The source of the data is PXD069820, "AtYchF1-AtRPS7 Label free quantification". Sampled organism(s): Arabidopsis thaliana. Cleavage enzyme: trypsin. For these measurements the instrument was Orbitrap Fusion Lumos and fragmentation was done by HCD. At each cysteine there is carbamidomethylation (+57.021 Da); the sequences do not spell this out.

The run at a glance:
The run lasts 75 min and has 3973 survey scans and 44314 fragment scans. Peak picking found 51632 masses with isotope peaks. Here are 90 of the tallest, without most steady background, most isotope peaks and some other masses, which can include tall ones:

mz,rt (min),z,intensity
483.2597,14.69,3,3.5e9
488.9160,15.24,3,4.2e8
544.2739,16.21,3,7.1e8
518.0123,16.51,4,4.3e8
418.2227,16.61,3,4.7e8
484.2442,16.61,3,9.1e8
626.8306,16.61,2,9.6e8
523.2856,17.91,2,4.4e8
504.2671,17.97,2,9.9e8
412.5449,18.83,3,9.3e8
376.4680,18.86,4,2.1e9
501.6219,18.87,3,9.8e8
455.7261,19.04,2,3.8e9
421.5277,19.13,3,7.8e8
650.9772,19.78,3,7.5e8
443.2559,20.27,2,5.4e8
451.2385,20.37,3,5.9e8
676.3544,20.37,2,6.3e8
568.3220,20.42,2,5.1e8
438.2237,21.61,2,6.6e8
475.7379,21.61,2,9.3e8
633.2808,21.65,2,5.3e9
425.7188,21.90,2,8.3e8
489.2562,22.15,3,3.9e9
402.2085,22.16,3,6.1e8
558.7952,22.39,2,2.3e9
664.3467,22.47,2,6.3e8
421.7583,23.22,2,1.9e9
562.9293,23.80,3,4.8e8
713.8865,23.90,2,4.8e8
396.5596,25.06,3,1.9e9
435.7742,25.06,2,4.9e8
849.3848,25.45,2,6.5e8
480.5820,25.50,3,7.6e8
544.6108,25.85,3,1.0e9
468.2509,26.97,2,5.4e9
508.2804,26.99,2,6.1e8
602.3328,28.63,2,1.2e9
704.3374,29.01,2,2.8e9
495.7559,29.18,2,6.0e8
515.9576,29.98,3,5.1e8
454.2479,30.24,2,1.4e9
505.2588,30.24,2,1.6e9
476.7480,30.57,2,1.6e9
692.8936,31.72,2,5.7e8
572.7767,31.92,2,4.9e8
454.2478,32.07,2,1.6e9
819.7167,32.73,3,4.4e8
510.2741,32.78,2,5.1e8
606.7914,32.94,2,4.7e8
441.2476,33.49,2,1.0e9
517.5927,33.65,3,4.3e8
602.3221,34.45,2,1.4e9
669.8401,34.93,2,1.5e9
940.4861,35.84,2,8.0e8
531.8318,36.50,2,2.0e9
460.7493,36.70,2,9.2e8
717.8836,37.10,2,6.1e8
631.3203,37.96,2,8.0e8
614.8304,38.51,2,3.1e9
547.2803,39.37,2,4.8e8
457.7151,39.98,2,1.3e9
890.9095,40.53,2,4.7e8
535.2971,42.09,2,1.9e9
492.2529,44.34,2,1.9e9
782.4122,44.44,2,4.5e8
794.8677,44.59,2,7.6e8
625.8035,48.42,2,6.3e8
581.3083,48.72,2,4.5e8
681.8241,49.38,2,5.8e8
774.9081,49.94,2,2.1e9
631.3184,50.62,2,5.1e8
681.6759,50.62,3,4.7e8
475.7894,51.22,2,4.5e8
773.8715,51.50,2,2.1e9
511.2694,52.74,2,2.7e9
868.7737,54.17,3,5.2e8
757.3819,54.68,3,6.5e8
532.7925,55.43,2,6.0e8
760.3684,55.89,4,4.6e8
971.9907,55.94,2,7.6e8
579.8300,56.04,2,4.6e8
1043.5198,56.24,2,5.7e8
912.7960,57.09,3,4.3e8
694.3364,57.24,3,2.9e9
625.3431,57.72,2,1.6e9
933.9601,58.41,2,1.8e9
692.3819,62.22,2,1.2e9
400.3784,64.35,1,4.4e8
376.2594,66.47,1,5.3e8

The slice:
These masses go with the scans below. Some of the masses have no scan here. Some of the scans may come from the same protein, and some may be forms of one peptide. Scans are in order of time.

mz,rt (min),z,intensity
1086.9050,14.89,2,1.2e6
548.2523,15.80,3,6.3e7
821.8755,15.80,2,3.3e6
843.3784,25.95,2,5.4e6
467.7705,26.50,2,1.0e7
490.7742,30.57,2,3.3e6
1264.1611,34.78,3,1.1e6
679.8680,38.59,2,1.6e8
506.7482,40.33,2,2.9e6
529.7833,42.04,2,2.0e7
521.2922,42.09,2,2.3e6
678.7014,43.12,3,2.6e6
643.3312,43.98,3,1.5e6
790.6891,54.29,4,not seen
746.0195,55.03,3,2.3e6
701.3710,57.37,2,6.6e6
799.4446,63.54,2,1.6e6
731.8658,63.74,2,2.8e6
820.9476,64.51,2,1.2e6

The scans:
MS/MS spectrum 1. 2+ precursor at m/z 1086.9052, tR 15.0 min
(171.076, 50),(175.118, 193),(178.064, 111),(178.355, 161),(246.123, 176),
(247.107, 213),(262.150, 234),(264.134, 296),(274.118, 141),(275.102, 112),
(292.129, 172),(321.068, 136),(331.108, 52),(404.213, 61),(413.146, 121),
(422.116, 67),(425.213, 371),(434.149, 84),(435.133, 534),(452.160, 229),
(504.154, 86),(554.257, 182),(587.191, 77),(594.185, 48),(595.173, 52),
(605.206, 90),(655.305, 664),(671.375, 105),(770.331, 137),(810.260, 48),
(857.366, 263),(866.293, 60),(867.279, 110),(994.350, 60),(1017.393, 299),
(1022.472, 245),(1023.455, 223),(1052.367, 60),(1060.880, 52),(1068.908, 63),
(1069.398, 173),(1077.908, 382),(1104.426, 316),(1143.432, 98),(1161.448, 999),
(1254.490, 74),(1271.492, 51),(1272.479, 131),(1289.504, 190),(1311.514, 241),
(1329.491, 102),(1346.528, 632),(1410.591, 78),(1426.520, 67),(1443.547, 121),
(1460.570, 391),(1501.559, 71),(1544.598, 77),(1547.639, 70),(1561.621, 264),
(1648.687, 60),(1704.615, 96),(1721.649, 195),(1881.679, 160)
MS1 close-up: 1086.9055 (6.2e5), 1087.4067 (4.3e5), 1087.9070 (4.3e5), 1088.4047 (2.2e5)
Annotated peaks:
y1: 175.118
y2: 262.150
y3: 425.213
y4: 554.257
y5: 655.305
y6: 770.331
y7: 857.366
y8: 1017.393
y9: 1104.426
y10: 1161.448
y11: 1289.504
y12: 1346.528
y13: 1460.570
y14: 1561.621
y15: 1721.649
y16: 1881.679
b2: 292.129
b3: 452.160
y10-H2O: 1143.432
y11-H2O: 1271.492
y11-NH3: 1272.479
y12-NH3: 1329.491
y13-NH3: 1443.547
y14-NH3: 1544.598
y15-NH3: 1704.615
b2-H2O: 274.118
b2-NH3: 275.102
b3-H2O: 434.149
b3-NH3: 435.133
b4-H2O: 594.185
b6-NH3: 810.260
b7-H2O: 866.293
b7-NH3: 867.279
b8-H2O: 994.350
a2: 264.134
p-H2O^2+: 1077.908
CC internal: 321.068
CCT internal: 422.116
Proposed peptide: QYCCTNGQGSCSDTEYSR
Probability: 99%
Other contenders: none
From: Osmotin-like protein OSM34 (OSM34, P50700)

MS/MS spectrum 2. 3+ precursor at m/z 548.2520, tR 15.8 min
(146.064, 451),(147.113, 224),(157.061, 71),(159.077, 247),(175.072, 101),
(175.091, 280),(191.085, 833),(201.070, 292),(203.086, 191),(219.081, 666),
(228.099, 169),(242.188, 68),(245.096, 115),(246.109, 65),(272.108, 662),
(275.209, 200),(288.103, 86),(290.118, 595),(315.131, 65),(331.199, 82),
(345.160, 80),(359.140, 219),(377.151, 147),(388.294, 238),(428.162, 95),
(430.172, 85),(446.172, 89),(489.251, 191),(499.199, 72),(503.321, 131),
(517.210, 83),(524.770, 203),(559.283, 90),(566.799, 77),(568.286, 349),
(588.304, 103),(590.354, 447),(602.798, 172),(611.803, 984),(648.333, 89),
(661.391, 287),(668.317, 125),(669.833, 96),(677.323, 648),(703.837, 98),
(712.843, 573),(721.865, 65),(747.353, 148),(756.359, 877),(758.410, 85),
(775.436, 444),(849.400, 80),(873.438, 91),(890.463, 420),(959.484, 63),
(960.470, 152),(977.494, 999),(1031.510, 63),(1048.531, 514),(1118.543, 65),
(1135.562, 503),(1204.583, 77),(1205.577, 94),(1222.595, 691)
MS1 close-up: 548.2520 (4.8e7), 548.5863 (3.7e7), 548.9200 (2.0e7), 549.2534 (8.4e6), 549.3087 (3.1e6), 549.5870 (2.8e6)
Annotated peaks:
y1: 147.113
y2: 275.209
y3: 388.294
y4: 503.321
y5: 590.354
y6: 661.391
y6^2+: 331.199
y7: 775.436
y8: 890.463
y9: 977.494
y9^2+: 489.251
y10: 1048.531
y10^2+: 524.770
y11: 1135.562
y11^2+: 568.286
y12: 1222.595
y12^2+: 611.803
y13^2+: 677.323
y14^2+: 712.843
y15^2+: 756.359
b2: 219.081
b3: 290.118
y7-NH3: 758.410
y8-NH3: 873.438
y9-H2O: 959.484
y9-NH3: 960.470
y10-NH3: 1031.510
y11-NH3: 1118.543
y11-H2O^2+: 559.283
y12-H2O: 1204.583
y12-NH3: 1205.577
y12-H2O^2+: 602.798
y13-H2O^2+: 668.317
y14-H2O^2+: 703.837
y15-H2O^2+: 747.353
b2-H2O: 201.070
b3-H2O: 272.108
a2: 191.085
SS-H2O internal: 157.061
SA internal: 159.077
SS internal: 175.072
AM-CO internal: 175.091
AM internal: 203.086
SSA-H2O internal: 228.099
LK internal: 242.188
SSA internal: 246.109
SAMS internal: 377.151
Proposed peptide: MSAMSSASDNASDLKK
Probability: 99%
Other contenders: none
From: ATP synthase gamma chain 1, chloroplastic (ATPC1, Q01908)

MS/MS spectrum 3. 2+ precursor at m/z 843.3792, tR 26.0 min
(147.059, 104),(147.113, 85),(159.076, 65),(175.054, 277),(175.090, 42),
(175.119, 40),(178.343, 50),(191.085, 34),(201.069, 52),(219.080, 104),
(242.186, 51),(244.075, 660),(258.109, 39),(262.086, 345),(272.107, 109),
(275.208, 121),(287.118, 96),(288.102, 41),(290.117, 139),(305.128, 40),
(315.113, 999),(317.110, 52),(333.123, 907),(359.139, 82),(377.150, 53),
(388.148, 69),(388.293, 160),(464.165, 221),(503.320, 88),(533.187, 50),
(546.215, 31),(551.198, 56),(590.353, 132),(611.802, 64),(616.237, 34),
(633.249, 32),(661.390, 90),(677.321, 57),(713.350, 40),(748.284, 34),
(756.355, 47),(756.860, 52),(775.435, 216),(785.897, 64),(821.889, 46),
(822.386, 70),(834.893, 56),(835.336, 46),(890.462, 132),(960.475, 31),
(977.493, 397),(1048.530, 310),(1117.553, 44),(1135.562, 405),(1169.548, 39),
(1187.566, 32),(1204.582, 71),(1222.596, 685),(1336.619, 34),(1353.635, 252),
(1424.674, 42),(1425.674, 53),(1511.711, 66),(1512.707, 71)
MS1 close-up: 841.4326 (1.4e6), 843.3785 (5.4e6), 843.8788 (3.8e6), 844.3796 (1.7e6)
Compared with scan 2, the neutral mass is about 43.01 Da heavier. Recurring here: that scan's y8, y9, y10, y11, y12, y12^2+, y13^2+ and y15^2+. Moved by the same mass: scan 2's b2 to 262.086, b3 to 333.123.
Annotated peaks:
y1: 147.113
y2: 275.208
y3: 388.293
y4: 503.320
y5: 590.353
y6: 661.390
y7: 775.435
y8: 890.462
y9: 977.493
y10: 1048.530
y11: 1135.562
y12: 1222.596
y12^2+: 611.802
y13: 1353.635
y13^2+: 677.321
y14: 1424.674
y15: 1511.711
y15^2+: 756.355
b1: 175.054
b2: 262.086
b3: 333.123
b4: 464.165
b5: 551.198
y9-NH3: 960.475
y11-H2O: 1117.553
y12-H2O: 1204.582
y13-NH3: 1336.619
b2-H2O: 244.075
b3-H2O: 315.113
b5-H2O: 533.187
a1: 147.059
a3: 305.128
SA internal: 159.076
MS-CO internal: 191.085
MS-H2O internal: 201.069
MS internal: 219.080
LK internal: 242.186
SAM-H2O internal: 272.107
SAM internal: 290.117
SDN internal: 317.110
SAMS internal: 377.150
ASDN internal: 388.148
y15^2+ iso1: 756.860
y14 iso1: 1425.674
y15 iso1: 1512.707
Proposed peptide: [+43.0058]-MSAMSSASDNASDLKK
Probability: 90%
Other contenders: none
From: ATP synthase gamma chain 1, chloroplastic (ATPC1, Q01908)

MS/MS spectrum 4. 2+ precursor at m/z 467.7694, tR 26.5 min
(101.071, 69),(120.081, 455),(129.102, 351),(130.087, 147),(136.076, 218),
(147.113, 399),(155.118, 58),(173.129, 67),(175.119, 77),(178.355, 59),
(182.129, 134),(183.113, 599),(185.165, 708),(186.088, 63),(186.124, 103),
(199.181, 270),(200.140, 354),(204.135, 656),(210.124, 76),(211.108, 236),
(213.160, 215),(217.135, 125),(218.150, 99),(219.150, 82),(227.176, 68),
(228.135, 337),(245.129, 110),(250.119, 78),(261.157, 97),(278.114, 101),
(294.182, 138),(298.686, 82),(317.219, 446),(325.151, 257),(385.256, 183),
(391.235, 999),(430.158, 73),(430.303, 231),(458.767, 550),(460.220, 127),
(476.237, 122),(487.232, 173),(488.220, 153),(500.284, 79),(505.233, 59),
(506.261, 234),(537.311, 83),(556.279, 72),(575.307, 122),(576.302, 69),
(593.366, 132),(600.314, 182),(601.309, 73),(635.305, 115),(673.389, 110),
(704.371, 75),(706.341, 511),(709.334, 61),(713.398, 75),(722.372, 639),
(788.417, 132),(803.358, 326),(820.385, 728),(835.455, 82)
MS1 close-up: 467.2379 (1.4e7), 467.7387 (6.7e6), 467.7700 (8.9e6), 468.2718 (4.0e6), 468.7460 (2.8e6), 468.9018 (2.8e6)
Annotated peaks:
y1: 147.113
y2: 218.150
y4: 476.237
y5: 575.307
y6: 722.372
y7: 835.455
b2: 213.160
b7: 788.417
y1-H2O: 129.102
y1-NH3: 130.087
y2-H2O: 200.140
y6-H2O: 704.371
a2: 185.165
p-H2O^2+: 458.767
FVEE internal: 505.233
imm. F: 120.081
Proposed peptide: VIFVEEAK
Probability: 90%
Other contenders: none
From: Organelle RRM domain-containing protein 6, chloroplastic (ORRM6, Q9FX45)
Looks chimeric with: INAEDPFK [z=2] - b2 228.135, y2 294.182, y3 391.235, y4 506.261, y5 635.305, y6 706.341, y7 820.385

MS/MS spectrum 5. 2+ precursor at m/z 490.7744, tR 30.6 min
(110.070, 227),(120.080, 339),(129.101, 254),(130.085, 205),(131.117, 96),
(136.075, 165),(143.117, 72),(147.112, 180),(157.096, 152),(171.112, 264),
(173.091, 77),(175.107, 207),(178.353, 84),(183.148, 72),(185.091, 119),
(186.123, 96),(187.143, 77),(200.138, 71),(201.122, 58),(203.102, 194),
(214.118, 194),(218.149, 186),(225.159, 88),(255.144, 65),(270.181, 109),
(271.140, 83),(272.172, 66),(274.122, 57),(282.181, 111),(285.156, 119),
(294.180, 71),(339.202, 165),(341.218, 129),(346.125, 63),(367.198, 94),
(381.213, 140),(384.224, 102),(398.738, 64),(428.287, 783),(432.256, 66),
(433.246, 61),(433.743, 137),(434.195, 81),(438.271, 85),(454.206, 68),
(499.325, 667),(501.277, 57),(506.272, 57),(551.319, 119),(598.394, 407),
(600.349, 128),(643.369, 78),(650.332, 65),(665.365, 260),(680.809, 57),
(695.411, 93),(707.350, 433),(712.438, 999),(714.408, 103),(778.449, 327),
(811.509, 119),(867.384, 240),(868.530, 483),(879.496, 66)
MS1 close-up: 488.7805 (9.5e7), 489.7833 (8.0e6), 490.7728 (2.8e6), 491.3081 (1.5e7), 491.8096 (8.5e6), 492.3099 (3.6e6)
Annotated peaks:
y1: 147.112
y2: 294.180
y3: 381.213
y5: 551.319
y6: 665.365
y7: 778.449
y8: 879.496
b2: 203.102
y1-H2O: 129.101
y1-NH3: 130.085
b2-H2O: 185.091
a2: 175.107
LNG internal: 285.156
imm. F: 120.080
Proposed peptide: TTLNGISFK
Probability: 99%
Other contenders: none
From: Monocopper oxidase-like protein SKU5 (SKU5, Q9SU40)
Looks chimeric with: LGVNVAPIAK [z=2] - b2 171.112, y2 218.149, b3 270.181, b4 384.224, y4 428.287, y5 499.325, y6 598.394, y7 712.438, y8 811.509, y9 868.530

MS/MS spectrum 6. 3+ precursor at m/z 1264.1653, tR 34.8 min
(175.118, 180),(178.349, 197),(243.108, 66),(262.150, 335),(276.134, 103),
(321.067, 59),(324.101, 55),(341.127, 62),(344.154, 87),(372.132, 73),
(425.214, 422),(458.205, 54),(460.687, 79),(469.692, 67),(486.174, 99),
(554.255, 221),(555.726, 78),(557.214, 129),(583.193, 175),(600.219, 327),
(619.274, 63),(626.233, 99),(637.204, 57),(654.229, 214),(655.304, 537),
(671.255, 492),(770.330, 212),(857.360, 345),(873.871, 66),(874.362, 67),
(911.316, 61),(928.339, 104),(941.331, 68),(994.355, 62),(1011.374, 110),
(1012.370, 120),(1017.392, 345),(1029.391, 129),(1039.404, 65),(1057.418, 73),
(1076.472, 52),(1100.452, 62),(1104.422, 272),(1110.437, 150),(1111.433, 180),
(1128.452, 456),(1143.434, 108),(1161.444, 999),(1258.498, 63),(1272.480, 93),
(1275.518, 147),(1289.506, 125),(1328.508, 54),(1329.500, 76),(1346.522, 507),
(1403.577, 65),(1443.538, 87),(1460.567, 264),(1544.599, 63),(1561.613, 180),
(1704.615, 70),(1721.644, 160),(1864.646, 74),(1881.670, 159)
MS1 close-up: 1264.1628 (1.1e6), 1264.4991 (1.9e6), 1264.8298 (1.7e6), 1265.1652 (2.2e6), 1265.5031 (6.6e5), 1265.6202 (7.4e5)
Against scan 1, the neutral mass is about 1617.68 Da heavier. Recurring here: that scan's y9, y10, y11, y12, y13, y14, y15 and y16.
Annotated peaks:
y1: 175.118
y2: 262.150
y3: 425.214
y4: 554.255
y5: 655.304
y6: 770.330
y7: 857.360
y8: 1017.392
y9: 1104.422
y10: 1161.444
y11: 1289.506
y12: 1346.522
y13: 1460.567
y14: 1561.613
y15: 1721.644
y16: 1881.670
b6: 557.214
b7: 671.255
b9: 928.339
b10: 1029.391
b11: 1128.452
b12: 1275.518
b13: 1403.577
y10-H2O: 1143.434
y11-NH3: 1272.480
y12-H2O: 1328.508
y12-NH3: 1329.500
y13-NH3: 1443.538
y14-NH3: 1544.599
y15-NH3: 1704.615
y16-NH3: 1864.646
b7-NH3: 654.229
b9-NH3: 911.316
b10-H2O: 1011.374
b11-H2O: 1110.437
b11-NH3: 1111.433
a11: 1100.452
NQ internal: 243.108
FQ internal: 276.134
CC internal: 321.067
YC internal: 324.101
QTN internal: 344.154
NPC internal: 372.132
PCTV internal: 458.205
CNNP internal: 486.174
PGGCNN internal: 600.219
b10-H2O iso1: 1012.370
Proposed peptide: APGGCNNPCTVFQTNQYCCTNGQGSCSDTEYSR
Probability: 99%
Other contenders: none
From: Osmotin-like protein OSM34 (OSM34, P50700)

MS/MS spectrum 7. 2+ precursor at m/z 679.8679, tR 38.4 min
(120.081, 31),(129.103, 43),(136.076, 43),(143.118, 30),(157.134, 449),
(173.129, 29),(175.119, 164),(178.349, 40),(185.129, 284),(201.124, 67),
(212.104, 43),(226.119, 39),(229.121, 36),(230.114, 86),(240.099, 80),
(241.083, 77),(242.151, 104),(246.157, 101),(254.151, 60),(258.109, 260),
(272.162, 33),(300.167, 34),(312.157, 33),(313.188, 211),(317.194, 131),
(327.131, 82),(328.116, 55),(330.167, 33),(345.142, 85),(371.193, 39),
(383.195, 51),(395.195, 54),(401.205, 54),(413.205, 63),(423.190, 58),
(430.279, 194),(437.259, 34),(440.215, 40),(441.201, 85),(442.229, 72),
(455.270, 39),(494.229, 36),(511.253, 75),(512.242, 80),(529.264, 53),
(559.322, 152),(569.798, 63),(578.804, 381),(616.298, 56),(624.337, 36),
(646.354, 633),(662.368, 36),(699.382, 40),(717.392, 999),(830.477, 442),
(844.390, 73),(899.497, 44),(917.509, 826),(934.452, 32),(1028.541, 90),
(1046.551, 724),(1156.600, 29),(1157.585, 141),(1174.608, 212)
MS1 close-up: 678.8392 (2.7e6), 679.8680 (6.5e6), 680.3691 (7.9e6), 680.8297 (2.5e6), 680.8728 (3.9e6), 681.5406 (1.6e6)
Annotated peaks:
y1: 175.119
y2: 246.157
y3: 317.194
y4: 430.279
y5: 559.322
y6: 646.354
y7: 717.392
y8: 830.477
y9: 917.509
y10: 1046.551
y11: 1174.608
b2: 185.129
b3: 313.188
b4: 442.229
b5: 529.264
y3-NH3: 300.167
y7-H2O: 699.382
y9-H2O: 899.497
y10-H2O: 1028.541
y11-H2O: 1156.600
y11-NH3: 1157.585
y11-H2O^2+: 578.804
b5-H2O: 511.253
b5-NH3: 512.242
b6-H2O: 624.337
a2: 157.134
SL-CO internal: 173.129
SL internal: 201.124
QE-CO internal: 230.114
QE-H2O internal: 240.099
LQ internal: 242.151
SLA-H2O internal: 254.151
QE internal: 258.109
SLA internal: 272.162
ESL-H2O internal: 312.157
QES-H2O internal: 327.131
ESL internal: 330.167
QES internal: 345.142
LQE internal: 371.193
ESLA internal: 401.205
Proposed peptide: ALQESLASELAAR
Probability: 99%
Other contenders: none
From: ATP synthase gamma chain 1, chloroplastic (ATPC1, Q01908)

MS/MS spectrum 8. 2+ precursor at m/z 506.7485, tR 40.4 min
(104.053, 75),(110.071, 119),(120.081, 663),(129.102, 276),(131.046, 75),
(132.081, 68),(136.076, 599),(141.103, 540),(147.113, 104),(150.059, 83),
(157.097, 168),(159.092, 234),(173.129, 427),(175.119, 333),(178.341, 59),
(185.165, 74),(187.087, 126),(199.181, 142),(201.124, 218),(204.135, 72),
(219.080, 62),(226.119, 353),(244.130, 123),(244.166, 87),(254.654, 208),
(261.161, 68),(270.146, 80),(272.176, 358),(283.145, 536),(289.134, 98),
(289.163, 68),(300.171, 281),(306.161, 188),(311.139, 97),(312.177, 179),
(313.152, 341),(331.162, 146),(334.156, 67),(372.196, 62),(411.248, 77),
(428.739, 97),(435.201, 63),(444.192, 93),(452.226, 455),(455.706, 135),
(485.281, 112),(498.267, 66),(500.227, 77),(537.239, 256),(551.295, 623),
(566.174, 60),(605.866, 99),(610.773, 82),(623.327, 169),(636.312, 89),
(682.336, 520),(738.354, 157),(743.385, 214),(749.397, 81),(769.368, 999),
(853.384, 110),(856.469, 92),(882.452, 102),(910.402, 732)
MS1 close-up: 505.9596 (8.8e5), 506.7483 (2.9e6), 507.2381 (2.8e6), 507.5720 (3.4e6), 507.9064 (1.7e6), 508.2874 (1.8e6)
Annotated peaks:
y1: 175.119
y2: 289.163
y3: 452.226
y4: 551.295
y5: 682.336
y6: 769.368
y7: 882.452
b1: 131.046
b2: 244.130
b3: 331.162
y3-NH3: 435.201
b2-H2O: 226.119
b3-H2O: 313.152
b4-H2O: 444.192
imm. M: 104.053
imm. Y: 136.076
Proposed peptide: [+43.0058]-SLSMVYNR
Probability: 90%
Other contenders: none
From: ATP synthase gamma chain 1, chloroplastic (ATPC1, Q01908)

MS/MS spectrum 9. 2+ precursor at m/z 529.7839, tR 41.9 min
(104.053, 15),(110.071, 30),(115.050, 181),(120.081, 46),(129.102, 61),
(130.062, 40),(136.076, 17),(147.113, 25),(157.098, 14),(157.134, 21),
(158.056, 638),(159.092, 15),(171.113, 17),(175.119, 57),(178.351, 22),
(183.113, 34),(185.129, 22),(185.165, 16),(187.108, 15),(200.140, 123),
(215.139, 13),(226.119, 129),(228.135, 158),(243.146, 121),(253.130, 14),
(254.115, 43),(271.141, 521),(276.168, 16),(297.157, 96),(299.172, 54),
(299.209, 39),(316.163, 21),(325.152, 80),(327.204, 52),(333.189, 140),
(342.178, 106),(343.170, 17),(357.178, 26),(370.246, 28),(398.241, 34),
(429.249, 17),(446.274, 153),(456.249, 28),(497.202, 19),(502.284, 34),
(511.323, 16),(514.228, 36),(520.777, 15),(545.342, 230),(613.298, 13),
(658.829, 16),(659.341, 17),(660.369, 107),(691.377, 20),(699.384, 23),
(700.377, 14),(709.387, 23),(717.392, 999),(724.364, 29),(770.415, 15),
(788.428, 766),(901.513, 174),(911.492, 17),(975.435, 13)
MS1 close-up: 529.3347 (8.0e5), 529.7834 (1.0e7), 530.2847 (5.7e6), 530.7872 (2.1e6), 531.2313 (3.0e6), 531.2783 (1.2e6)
Annotated peaks:
y1: 175.119
y2: 276.168
y3: 333.189
y4: 446.274
y5: 545.342
y6: 660.369
y7: 717.392
y8: 788.428
y9: 901.513
b1: 158.056
b2: 271.141
b3: 342.178
b5: 514.228
b6: 613.298
y3-NH3: 316.163
y4-NH3: 429.249
y7-H2O: 699.384
y8-H2O: 770.415
b2-H2O: 253.130
b2-NH3: 254.115
b3-NH3: 325.152
b5-NH3: 497.202
a1: 130.062
a2: 243.146
p-H2O^2+: 520.777
LA-CO internal: 157.134
IG internal: 171.113
LA internal: 185.129
LAGD internal: 357.178
Proposed peptide: [+43.0058]-NLAGDVIGTR
Probability: 80%
Other contenders: none
From: Chlorophyll a-b binding protein CP29.1, chloroplastic (LHCB4.1, Q07473), if the peptide is right

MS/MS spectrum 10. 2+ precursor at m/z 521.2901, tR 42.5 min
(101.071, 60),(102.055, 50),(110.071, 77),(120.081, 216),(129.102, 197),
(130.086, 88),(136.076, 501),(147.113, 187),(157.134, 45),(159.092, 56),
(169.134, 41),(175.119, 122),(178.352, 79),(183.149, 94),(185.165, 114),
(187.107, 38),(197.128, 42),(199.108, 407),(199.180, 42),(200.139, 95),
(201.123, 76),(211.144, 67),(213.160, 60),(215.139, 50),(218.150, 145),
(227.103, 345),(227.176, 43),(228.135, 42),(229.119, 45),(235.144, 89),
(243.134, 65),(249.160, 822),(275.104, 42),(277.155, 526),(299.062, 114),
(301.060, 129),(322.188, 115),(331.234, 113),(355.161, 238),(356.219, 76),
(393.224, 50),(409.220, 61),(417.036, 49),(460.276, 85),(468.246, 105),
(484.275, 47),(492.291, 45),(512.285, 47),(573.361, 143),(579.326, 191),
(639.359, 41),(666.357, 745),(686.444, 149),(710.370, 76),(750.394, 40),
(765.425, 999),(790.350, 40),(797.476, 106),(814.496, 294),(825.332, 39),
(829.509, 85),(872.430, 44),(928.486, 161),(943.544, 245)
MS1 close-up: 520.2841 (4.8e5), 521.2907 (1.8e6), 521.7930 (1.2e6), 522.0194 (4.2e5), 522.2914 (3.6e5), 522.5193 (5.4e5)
Annotated peaks:
y1: 175.119
y2: 322.188
y3: 409.220
y5: 579.326
y6: 666.357
y7: 765.425
y8: 928.486
b2: 277.155
a2: 249.160
p-H2O^2+: 512.285
VS internal: 187.107
LS internal: 201.123
imm. F: 120.081
imm. Y: 136.076
Proposed peptide: LYVSGLSFR
Probability: 99%
Other contenders: none
From: Organelle RRM domain-containing protein 6, chloroplastic (ORRM6, Q9FX45)

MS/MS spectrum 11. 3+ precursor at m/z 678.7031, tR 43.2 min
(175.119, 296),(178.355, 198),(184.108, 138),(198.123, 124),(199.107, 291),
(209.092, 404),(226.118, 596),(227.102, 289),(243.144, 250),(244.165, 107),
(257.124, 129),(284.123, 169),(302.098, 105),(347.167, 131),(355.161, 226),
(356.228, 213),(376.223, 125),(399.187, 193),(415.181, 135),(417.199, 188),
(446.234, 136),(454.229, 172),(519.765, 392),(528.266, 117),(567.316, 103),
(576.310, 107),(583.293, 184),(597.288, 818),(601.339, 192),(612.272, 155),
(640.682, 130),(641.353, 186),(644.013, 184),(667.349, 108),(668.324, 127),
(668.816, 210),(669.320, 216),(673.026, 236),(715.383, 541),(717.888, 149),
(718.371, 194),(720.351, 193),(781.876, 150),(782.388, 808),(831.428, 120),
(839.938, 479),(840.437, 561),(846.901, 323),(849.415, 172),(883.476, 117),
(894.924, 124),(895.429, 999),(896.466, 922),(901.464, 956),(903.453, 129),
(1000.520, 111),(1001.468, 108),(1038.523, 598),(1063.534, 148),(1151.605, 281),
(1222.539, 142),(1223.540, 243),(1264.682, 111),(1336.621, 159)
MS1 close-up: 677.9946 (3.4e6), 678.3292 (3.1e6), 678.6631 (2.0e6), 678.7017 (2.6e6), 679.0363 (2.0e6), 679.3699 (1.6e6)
Annotated peaks:
y1: 175.119
y5: 601.339
y6: 715.383
y7: 901.464
y8: 1038.523
y8^2+: 519.765
y9: 1151.605
y9^2+: 576.310
y10: 1264.682
y12^2+: 717.888
y14^2+: 839.938
y15^2+: 896.466
y16^3+: 640.682
b2: 243.144
b3: 356.228
b8: 883.476
b10^2+: 567.316
y14-NH3^2+: 831.428
b2-NH3: 226.118
b4-NH3: 454.229
p-NH3^3+: 673.026
QQ internal: 257.124
DEG internal: 302.098
LDEG internal: 415.181
y14^2+ iso1: 840.437
Proposed peptide: NKLDEGLLLHWNGIQQR
Probability: 99%
Other contenders: none
From: Monocopper oxidase-like protein SKU5 (SKU5, Q9SU40)

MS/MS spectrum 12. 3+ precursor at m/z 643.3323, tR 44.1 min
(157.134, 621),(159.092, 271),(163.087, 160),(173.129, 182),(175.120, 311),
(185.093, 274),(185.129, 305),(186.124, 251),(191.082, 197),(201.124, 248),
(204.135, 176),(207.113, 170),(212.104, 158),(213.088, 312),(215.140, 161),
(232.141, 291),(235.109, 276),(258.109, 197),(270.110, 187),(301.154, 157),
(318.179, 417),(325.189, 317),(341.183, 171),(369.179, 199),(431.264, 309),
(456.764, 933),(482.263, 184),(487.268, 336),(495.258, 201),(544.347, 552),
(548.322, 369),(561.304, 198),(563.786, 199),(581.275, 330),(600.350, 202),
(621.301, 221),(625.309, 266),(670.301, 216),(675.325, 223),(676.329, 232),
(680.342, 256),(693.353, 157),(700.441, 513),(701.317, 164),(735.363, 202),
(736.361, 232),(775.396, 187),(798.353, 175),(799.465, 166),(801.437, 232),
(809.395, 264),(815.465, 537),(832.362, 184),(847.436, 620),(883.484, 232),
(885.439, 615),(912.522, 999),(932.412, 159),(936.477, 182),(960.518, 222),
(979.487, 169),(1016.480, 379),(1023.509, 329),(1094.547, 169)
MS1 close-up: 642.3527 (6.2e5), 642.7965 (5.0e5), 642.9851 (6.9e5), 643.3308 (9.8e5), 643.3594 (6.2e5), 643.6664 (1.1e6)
Annotated peaks:
y2: 204.135
y3: 318.179
y4: 431.264
y5: 544.347
y7: 700.441
y8: 815.465
y9: 912.522
y9^2+: 456.764
b2: 185.129
b9: 885.439
b10: 1016.480
y2-H2O: 186.124
y3-NH3: 301.154
a2: 157.134
PDG internal: 270.110
PDGV internal: 369.179
PDGVL internal: 482.263
Proposed peptide: ALDDGKDLGMPDGVLINGK
Probability: 99%
Other contenders: none
From: Monocopper oxidase-like protein SKU5 (SKU5, Q9SU40)

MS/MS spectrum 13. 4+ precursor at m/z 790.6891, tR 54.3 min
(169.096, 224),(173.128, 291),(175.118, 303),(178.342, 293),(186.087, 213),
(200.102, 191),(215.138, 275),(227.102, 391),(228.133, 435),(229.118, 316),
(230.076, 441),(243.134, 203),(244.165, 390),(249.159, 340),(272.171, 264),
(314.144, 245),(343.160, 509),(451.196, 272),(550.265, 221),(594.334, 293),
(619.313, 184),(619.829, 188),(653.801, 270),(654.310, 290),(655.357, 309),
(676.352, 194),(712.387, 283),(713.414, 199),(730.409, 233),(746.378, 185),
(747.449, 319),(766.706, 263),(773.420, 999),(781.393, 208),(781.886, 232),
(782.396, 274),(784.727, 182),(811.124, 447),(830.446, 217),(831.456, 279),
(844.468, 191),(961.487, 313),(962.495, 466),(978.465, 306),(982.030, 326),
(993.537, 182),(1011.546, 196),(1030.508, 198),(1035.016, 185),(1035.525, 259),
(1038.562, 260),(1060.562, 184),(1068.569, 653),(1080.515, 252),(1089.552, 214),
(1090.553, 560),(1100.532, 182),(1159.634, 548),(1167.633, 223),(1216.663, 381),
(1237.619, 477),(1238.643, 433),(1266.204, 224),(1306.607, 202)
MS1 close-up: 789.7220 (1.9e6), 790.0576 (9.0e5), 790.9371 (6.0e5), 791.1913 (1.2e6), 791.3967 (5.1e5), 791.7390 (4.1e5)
Annotated peaks: none
Proposed peptide: no peptide assigned

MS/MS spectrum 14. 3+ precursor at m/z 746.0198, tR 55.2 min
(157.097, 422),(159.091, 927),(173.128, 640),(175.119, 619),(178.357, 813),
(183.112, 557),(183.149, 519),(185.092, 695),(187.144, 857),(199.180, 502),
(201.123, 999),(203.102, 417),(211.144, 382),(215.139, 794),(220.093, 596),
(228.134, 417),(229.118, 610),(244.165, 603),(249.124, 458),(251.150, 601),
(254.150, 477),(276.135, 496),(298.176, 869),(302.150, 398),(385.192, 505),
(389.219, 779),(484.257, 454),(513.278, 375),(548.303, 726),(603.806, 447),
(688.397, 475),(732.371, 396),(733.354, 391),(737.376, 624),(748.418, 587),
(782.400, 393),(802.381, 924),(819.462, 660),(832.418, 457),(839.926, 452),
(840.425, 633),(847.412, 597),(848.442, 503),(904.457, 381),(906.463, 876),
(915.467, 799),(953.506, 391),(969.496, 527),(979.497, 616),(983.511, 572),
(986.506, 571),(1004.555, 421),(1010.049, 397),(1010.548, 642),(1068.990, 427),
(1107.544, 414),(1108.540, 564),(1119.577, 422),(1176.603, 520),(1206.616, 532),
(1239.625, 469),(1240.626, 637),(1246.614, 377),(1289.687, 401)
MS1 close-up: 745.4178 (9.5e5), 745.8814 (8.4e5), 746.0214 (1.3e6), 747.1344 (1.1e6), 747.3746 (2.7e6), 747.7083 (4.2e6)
Annotated peaks:
y1: 175.119
y6: 733.354
y7: 832.418
y8: 979.497
y9: 1108.540
y14^2+: 847.412
y20^2+: 1068.990
b2: 157.097
Proposed peptide: VGGGSNAMGLFHEFVNDTEVR
Probability: 90%
Other contenders: none
From: Tryptophan synthase beta chain 1, chloroplastic (TSB1, P14671)

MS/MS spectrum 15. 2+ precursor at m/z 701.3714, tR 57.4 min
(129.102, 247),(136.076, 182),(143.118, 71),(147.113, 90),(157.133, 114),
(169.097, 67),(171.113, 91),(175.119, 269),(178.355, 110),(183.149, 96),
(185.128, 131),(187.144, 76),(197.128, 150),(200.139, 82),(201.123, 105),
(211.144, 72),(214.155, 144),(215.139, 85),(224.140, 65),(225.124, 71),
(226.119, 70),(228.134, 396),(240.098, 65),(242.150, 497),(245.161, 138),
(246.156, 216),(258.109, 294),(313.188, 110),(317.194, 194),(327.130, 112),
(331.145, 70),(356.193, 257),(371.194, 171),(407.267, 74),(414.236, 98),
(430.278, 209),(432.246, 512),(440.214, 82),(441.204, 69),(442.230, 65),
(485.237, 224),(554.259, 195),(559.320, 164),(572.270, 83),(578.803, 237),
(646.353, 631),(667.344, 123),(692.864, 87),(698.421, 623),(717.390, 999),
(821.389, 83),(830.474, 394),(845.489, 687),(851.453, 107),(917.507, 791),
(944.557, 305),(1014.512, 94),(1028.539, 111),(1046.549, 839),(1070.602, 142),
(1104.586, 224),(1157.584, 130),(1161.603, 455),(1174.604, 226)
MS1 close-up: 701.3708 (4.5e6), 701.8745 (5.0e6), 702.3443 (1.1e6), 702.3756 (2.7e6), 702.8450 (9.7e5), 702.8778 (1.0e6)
Relative to scan 7, this peptide measures about 43.01 Da heavier. Shared peaks include that scan's y4, y5, y6, y7, y8, y9, y10 and y11. Moved by the same mass: scan 7's b2 to 228.134, b3 to 356.193, b4 to 485.237, b5 to 572.270.
Annotated peaks:
y1: 175.119
y2: 246.156
y3: 317.194
y4: 430.278
y5: 559.320
y6: 646.353
y7: 717.390
y8: 830.474
y9: 917.507
y10: 1046.549
y11: 1174.604
b2: 228.134
b3: 356.193
b4: 485.237
b5: 572.270
y10-H2O: 1028.539
y11-NH3: 1157.584
y11-H2O^2+: 578.803
b5-H2O: 554.259
b6-H2O: 667.344
a2: 200.139
p-NH3^2+: 692.864
LA-CO internal: 157.133
LA internal: 185.128
SL internal: 201.123
LQ-CO internal: 214.155
QE-H2O internal: 240.098
LQ internal: 242.150
QE internal: 258.109
LQE internal: 371.194
Proposed peptide: [+43.0058]-ALQESLASELAAR
Probability: 85%
Other contenders: none
From: ATP synthase gamma chain 1, chloroplastic (ATPC1, Q01908)

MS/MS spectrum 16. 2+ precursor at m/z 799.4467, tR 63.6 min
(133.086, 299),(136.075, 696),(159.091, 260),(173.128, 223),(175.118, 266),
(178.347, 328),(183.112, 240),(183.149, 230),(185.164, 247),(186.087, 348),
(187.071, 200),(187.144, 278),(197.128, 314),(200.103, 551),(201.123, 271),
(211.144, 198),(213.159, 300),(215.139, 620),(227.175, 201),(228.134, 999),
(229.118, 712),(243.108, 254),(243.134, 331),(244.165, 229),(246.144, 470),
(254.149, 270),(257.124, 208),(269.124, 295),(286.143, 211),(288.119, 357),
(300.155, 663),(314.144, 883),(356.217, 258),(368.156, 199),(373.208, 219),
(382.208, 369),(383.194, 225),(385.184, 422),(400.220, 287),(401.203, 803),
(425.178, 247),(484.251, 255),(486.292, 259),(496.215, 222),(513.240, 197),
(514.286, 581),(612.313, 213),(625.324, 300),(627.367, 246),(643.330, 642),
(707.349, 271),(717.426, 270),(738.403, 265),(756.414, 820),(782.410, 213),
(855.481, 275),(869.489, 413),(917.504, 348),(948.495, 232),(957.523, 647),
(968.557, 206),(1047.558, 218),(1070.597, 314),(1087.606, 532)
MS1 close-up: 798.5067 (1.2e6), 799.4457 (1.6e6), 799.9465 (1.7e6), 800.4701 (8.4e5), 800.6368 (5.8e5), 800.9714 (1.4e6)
Annotated peaks:
y2: 246.144
b2: 215.139
b4: 401.203
b5: 514.286
b6: 627.367
b7: 756.414
b8: 869.489
b9: 968.557
y2-H2O: 228.134
y2-NH3: 229.118
y3-NH3: 300.155
b2-H2O: 197.128
b3-H2O: 254.149
b4-H2O: 383.194
b7-H2O: 738.403
a2: 187.144
a3: 244.165
a4: 373.208
a5: 486.292
AGA internal: 200.103
GAN internal: 243.108
ANA internal: 257.124
TGE internal: 288.119
NAQ internal: 314.144
EIL internal: 356.217
ANAQ internal: 385.184
Proposed peptide: ITGEILEIVAGANAQV
Probability: 99%
Other contenders: none
From: ATP synthase gamma chain 1, chloroplastic (ATPC1, Q01908)

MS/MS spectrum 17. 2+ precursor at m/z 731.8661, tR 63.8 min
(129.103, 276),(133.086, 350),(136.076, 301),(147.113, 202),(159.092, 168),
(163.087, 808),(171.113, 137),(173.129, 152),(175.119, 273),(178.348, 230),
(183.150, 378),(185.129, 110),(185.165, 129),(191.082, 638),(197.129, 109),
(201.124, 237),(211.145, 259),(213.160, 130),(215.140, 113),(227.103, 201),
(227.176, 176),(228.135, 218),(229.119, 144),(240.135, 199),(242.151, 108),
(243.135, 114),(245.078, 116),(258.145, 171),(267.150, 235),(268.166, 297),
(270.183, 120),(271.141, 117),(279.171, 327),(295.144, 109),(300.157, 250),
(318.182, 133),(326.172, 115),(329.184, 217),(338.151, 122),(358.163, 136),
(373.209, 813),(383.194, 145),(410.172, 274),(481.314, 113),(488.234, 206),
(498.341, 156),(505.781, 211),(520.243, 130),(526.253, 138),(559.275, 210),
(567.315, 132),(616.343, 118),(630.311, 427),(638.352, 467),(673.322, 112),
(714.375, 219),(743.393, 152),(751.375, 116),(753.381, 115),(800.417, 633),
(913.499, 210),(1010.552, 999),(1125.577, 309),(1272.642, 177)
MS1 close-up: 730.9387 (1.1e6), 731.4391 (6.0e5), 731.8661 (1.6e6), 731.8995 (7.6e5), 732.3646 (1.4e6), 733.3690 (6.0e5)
Annotated peaks:
y1: 147.113
y3: 373.209
y4: 488.234
y5: 559.275
y6: 630.311
y7: 743.393
y8: 800.417
y9: 913.499
y10: 1010.552
y10^2+: 505.781
y11: 1125.577
y12: 1272.642
b1: 191.082
b2: 338.151
y1-H2O: 129.103
y2-H2O: 258.145
a1: 163.087
LG internal: 171.113
PL-CO internal: 183.150
LA internal: 185.129
PL internal: 211.145
PE internal: 227.103
GLA internal: 242.151
PLG internal: 268.166
DPL internal: 326.172
DPLG internal: 383.194
Proposed peptide: [+43.0058]-FFDPLGLAADPEK
Probability: 85%
Other contenders: none
From: Chlorophyll a-b binding protein CP29.1, chloroplastic (LHCB4.1, Q07473)

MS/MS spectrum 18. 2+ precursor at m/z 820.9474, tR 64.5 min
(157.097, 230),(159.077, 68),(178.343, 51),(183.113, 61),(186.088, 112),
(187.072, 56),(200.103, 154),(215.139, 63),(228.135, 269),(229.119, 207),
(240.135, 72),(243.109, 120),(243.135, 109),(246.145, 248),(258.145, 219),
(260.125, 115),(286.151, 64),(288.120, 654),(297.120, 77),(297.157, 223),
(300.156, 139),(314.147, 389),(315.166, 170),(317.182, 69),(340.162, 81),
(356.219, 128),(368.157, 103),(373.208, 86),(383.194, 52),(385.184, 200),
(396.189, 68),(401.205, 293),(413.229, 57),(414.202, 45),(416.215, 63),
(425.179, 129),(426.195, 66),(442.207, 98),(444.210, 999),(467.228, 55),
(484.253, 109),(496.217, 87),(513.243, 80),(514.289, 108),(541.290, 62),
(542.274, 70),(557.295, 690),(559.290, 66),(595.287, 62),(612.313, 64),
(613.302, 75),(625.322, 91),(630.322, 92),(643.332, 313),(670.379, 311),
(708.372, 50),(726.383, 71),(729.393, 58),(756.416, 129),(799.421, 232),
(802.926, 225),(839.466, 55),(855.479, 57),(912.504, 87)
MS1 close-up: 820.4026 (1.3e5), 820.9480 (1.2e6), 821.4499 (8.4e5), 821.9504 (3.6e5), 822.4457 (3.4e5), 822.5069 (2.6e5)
Against scan 16, this peptide measures about 43.00 Da heavier. Recurring here: scan 16's y2. Shifted by that mass: that scan's b2 to 258.145, b4 to 444.210, b5 to 557.295, b6 to 670.379, b7 to 799.421.
Annotated peaks:
y2: 246.145
y3: 317.182
y6: 559.290
y7: 630.322
y8: 729.393
b1: 157.097
b2: 258.145
b3: 315.166
b4: 444.210
b5: 557.295
b6: 670.379
b7: 799.421
b8: 912.504
y2-H2O: 228.135
y2-NH3: 229.119
y3-NH3: 300.156
y4-NH3: 414.202
y7-NH3: 613.302
b2-H2O: 240.135
b3-H2O: 297.157
b4-H2O: 426.195
a4: 416.215
TG internal: 159.077
AN internal: 186.088
GE internal: 187.072
AQ internal: 200.103
EI-CO internal: 215.139
GAN internal: 243.109
EI internal: 243.135
TGE internal: 288.120
NAQ internal: 314.147
EIL internal: 356.219
ANAQ internal: 385.184
TGEI internal: 401.205
Proposed peptide: [+43.0058]-ITGEILEIVAGANAQV
Probability: 90%
Other contenders: none
From: ATP synthase gamma chain 1, chloroplastic (ATPC1, Q01908)

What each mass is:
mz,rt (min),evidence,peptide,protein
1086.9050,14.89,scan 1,QYCCTNGQGSCSDTEYSR,OSM34
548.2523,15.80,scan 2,MSAMSSASDNASDLKK,ATPC1
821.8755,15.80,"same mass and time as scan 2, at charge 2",MSAMSSASDNASDLKK,ATPC1
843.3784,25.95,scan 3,[+43.0058]-MSAMSSASDNASDLKK,ATPC1
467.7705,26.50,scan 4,VIFVEEAK,ORRM6
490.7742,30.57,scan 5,TTLNGISFK,SKU5
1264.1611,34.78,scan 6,APGGCNNPCTVFQTNQYCCTNGQGSCSDTEYSR,OSM34
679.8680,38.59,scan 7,ALQESLASELAAR,ATPC1
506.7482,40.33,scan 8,[+43.0058]-SLSMVYNR,ATPC1
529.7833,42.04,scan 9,[+43.0058]-NLAGDVIGTR (uncertain),"LHCB4.1, if the peptide is right"
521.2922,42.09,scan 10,LYVSGLSFR,ORRM6
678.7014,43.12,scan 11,NKLDEGLLLHWNGIQQR,SKU5
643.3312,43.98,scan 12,ALDDGKDLGMPDGVLINGK,SKU5
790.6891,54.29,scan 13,unlabelled,-
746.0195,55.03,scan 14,VGGGSNAMGLFHEFVNDTEVR,TSB1
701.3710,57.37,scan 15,[+43.0058]-ALQESLASELAAR,ATPC1
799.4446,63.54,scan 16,ITGEILEIVAGANAQV,ATPC1
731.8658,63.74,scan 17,[+43.0058]-FFDPLGLAADPEK,LHCB4.1
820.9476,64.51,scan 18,[+43.0058]-ITGEILEIVAGANAQV,ATPC1

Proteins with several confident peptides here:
- Scans 1 and 6: 2 peptides of Osmotin-like protein OSM34 (OSM34, P50700). These scans cover residues 157-189 of its 244 residues.
- Scans 2, 3, 7, 8, 15, 16 and 18: 4 peptides of ATP synthase gamma chain 1, chloroplastic (ATPC1, Q01908). These scans cover residues 316-352 and 358-373 of its 373 residues.
- Scans 4 and 10: 2 peptides of Organelle RRM domain-containing protein 6, chloroplastic (ORRM6, Q9FX45). These scans cover residues 79-87 and 147-154 of its 181 residues.
- Scans 5, 11 and 12: 3 peptides of Monocopper oxidase-like protein SKU5 (SKU5, Q9SU40). These scans cover residues 71-87, 176-194 and 383-391 of its 587 residues.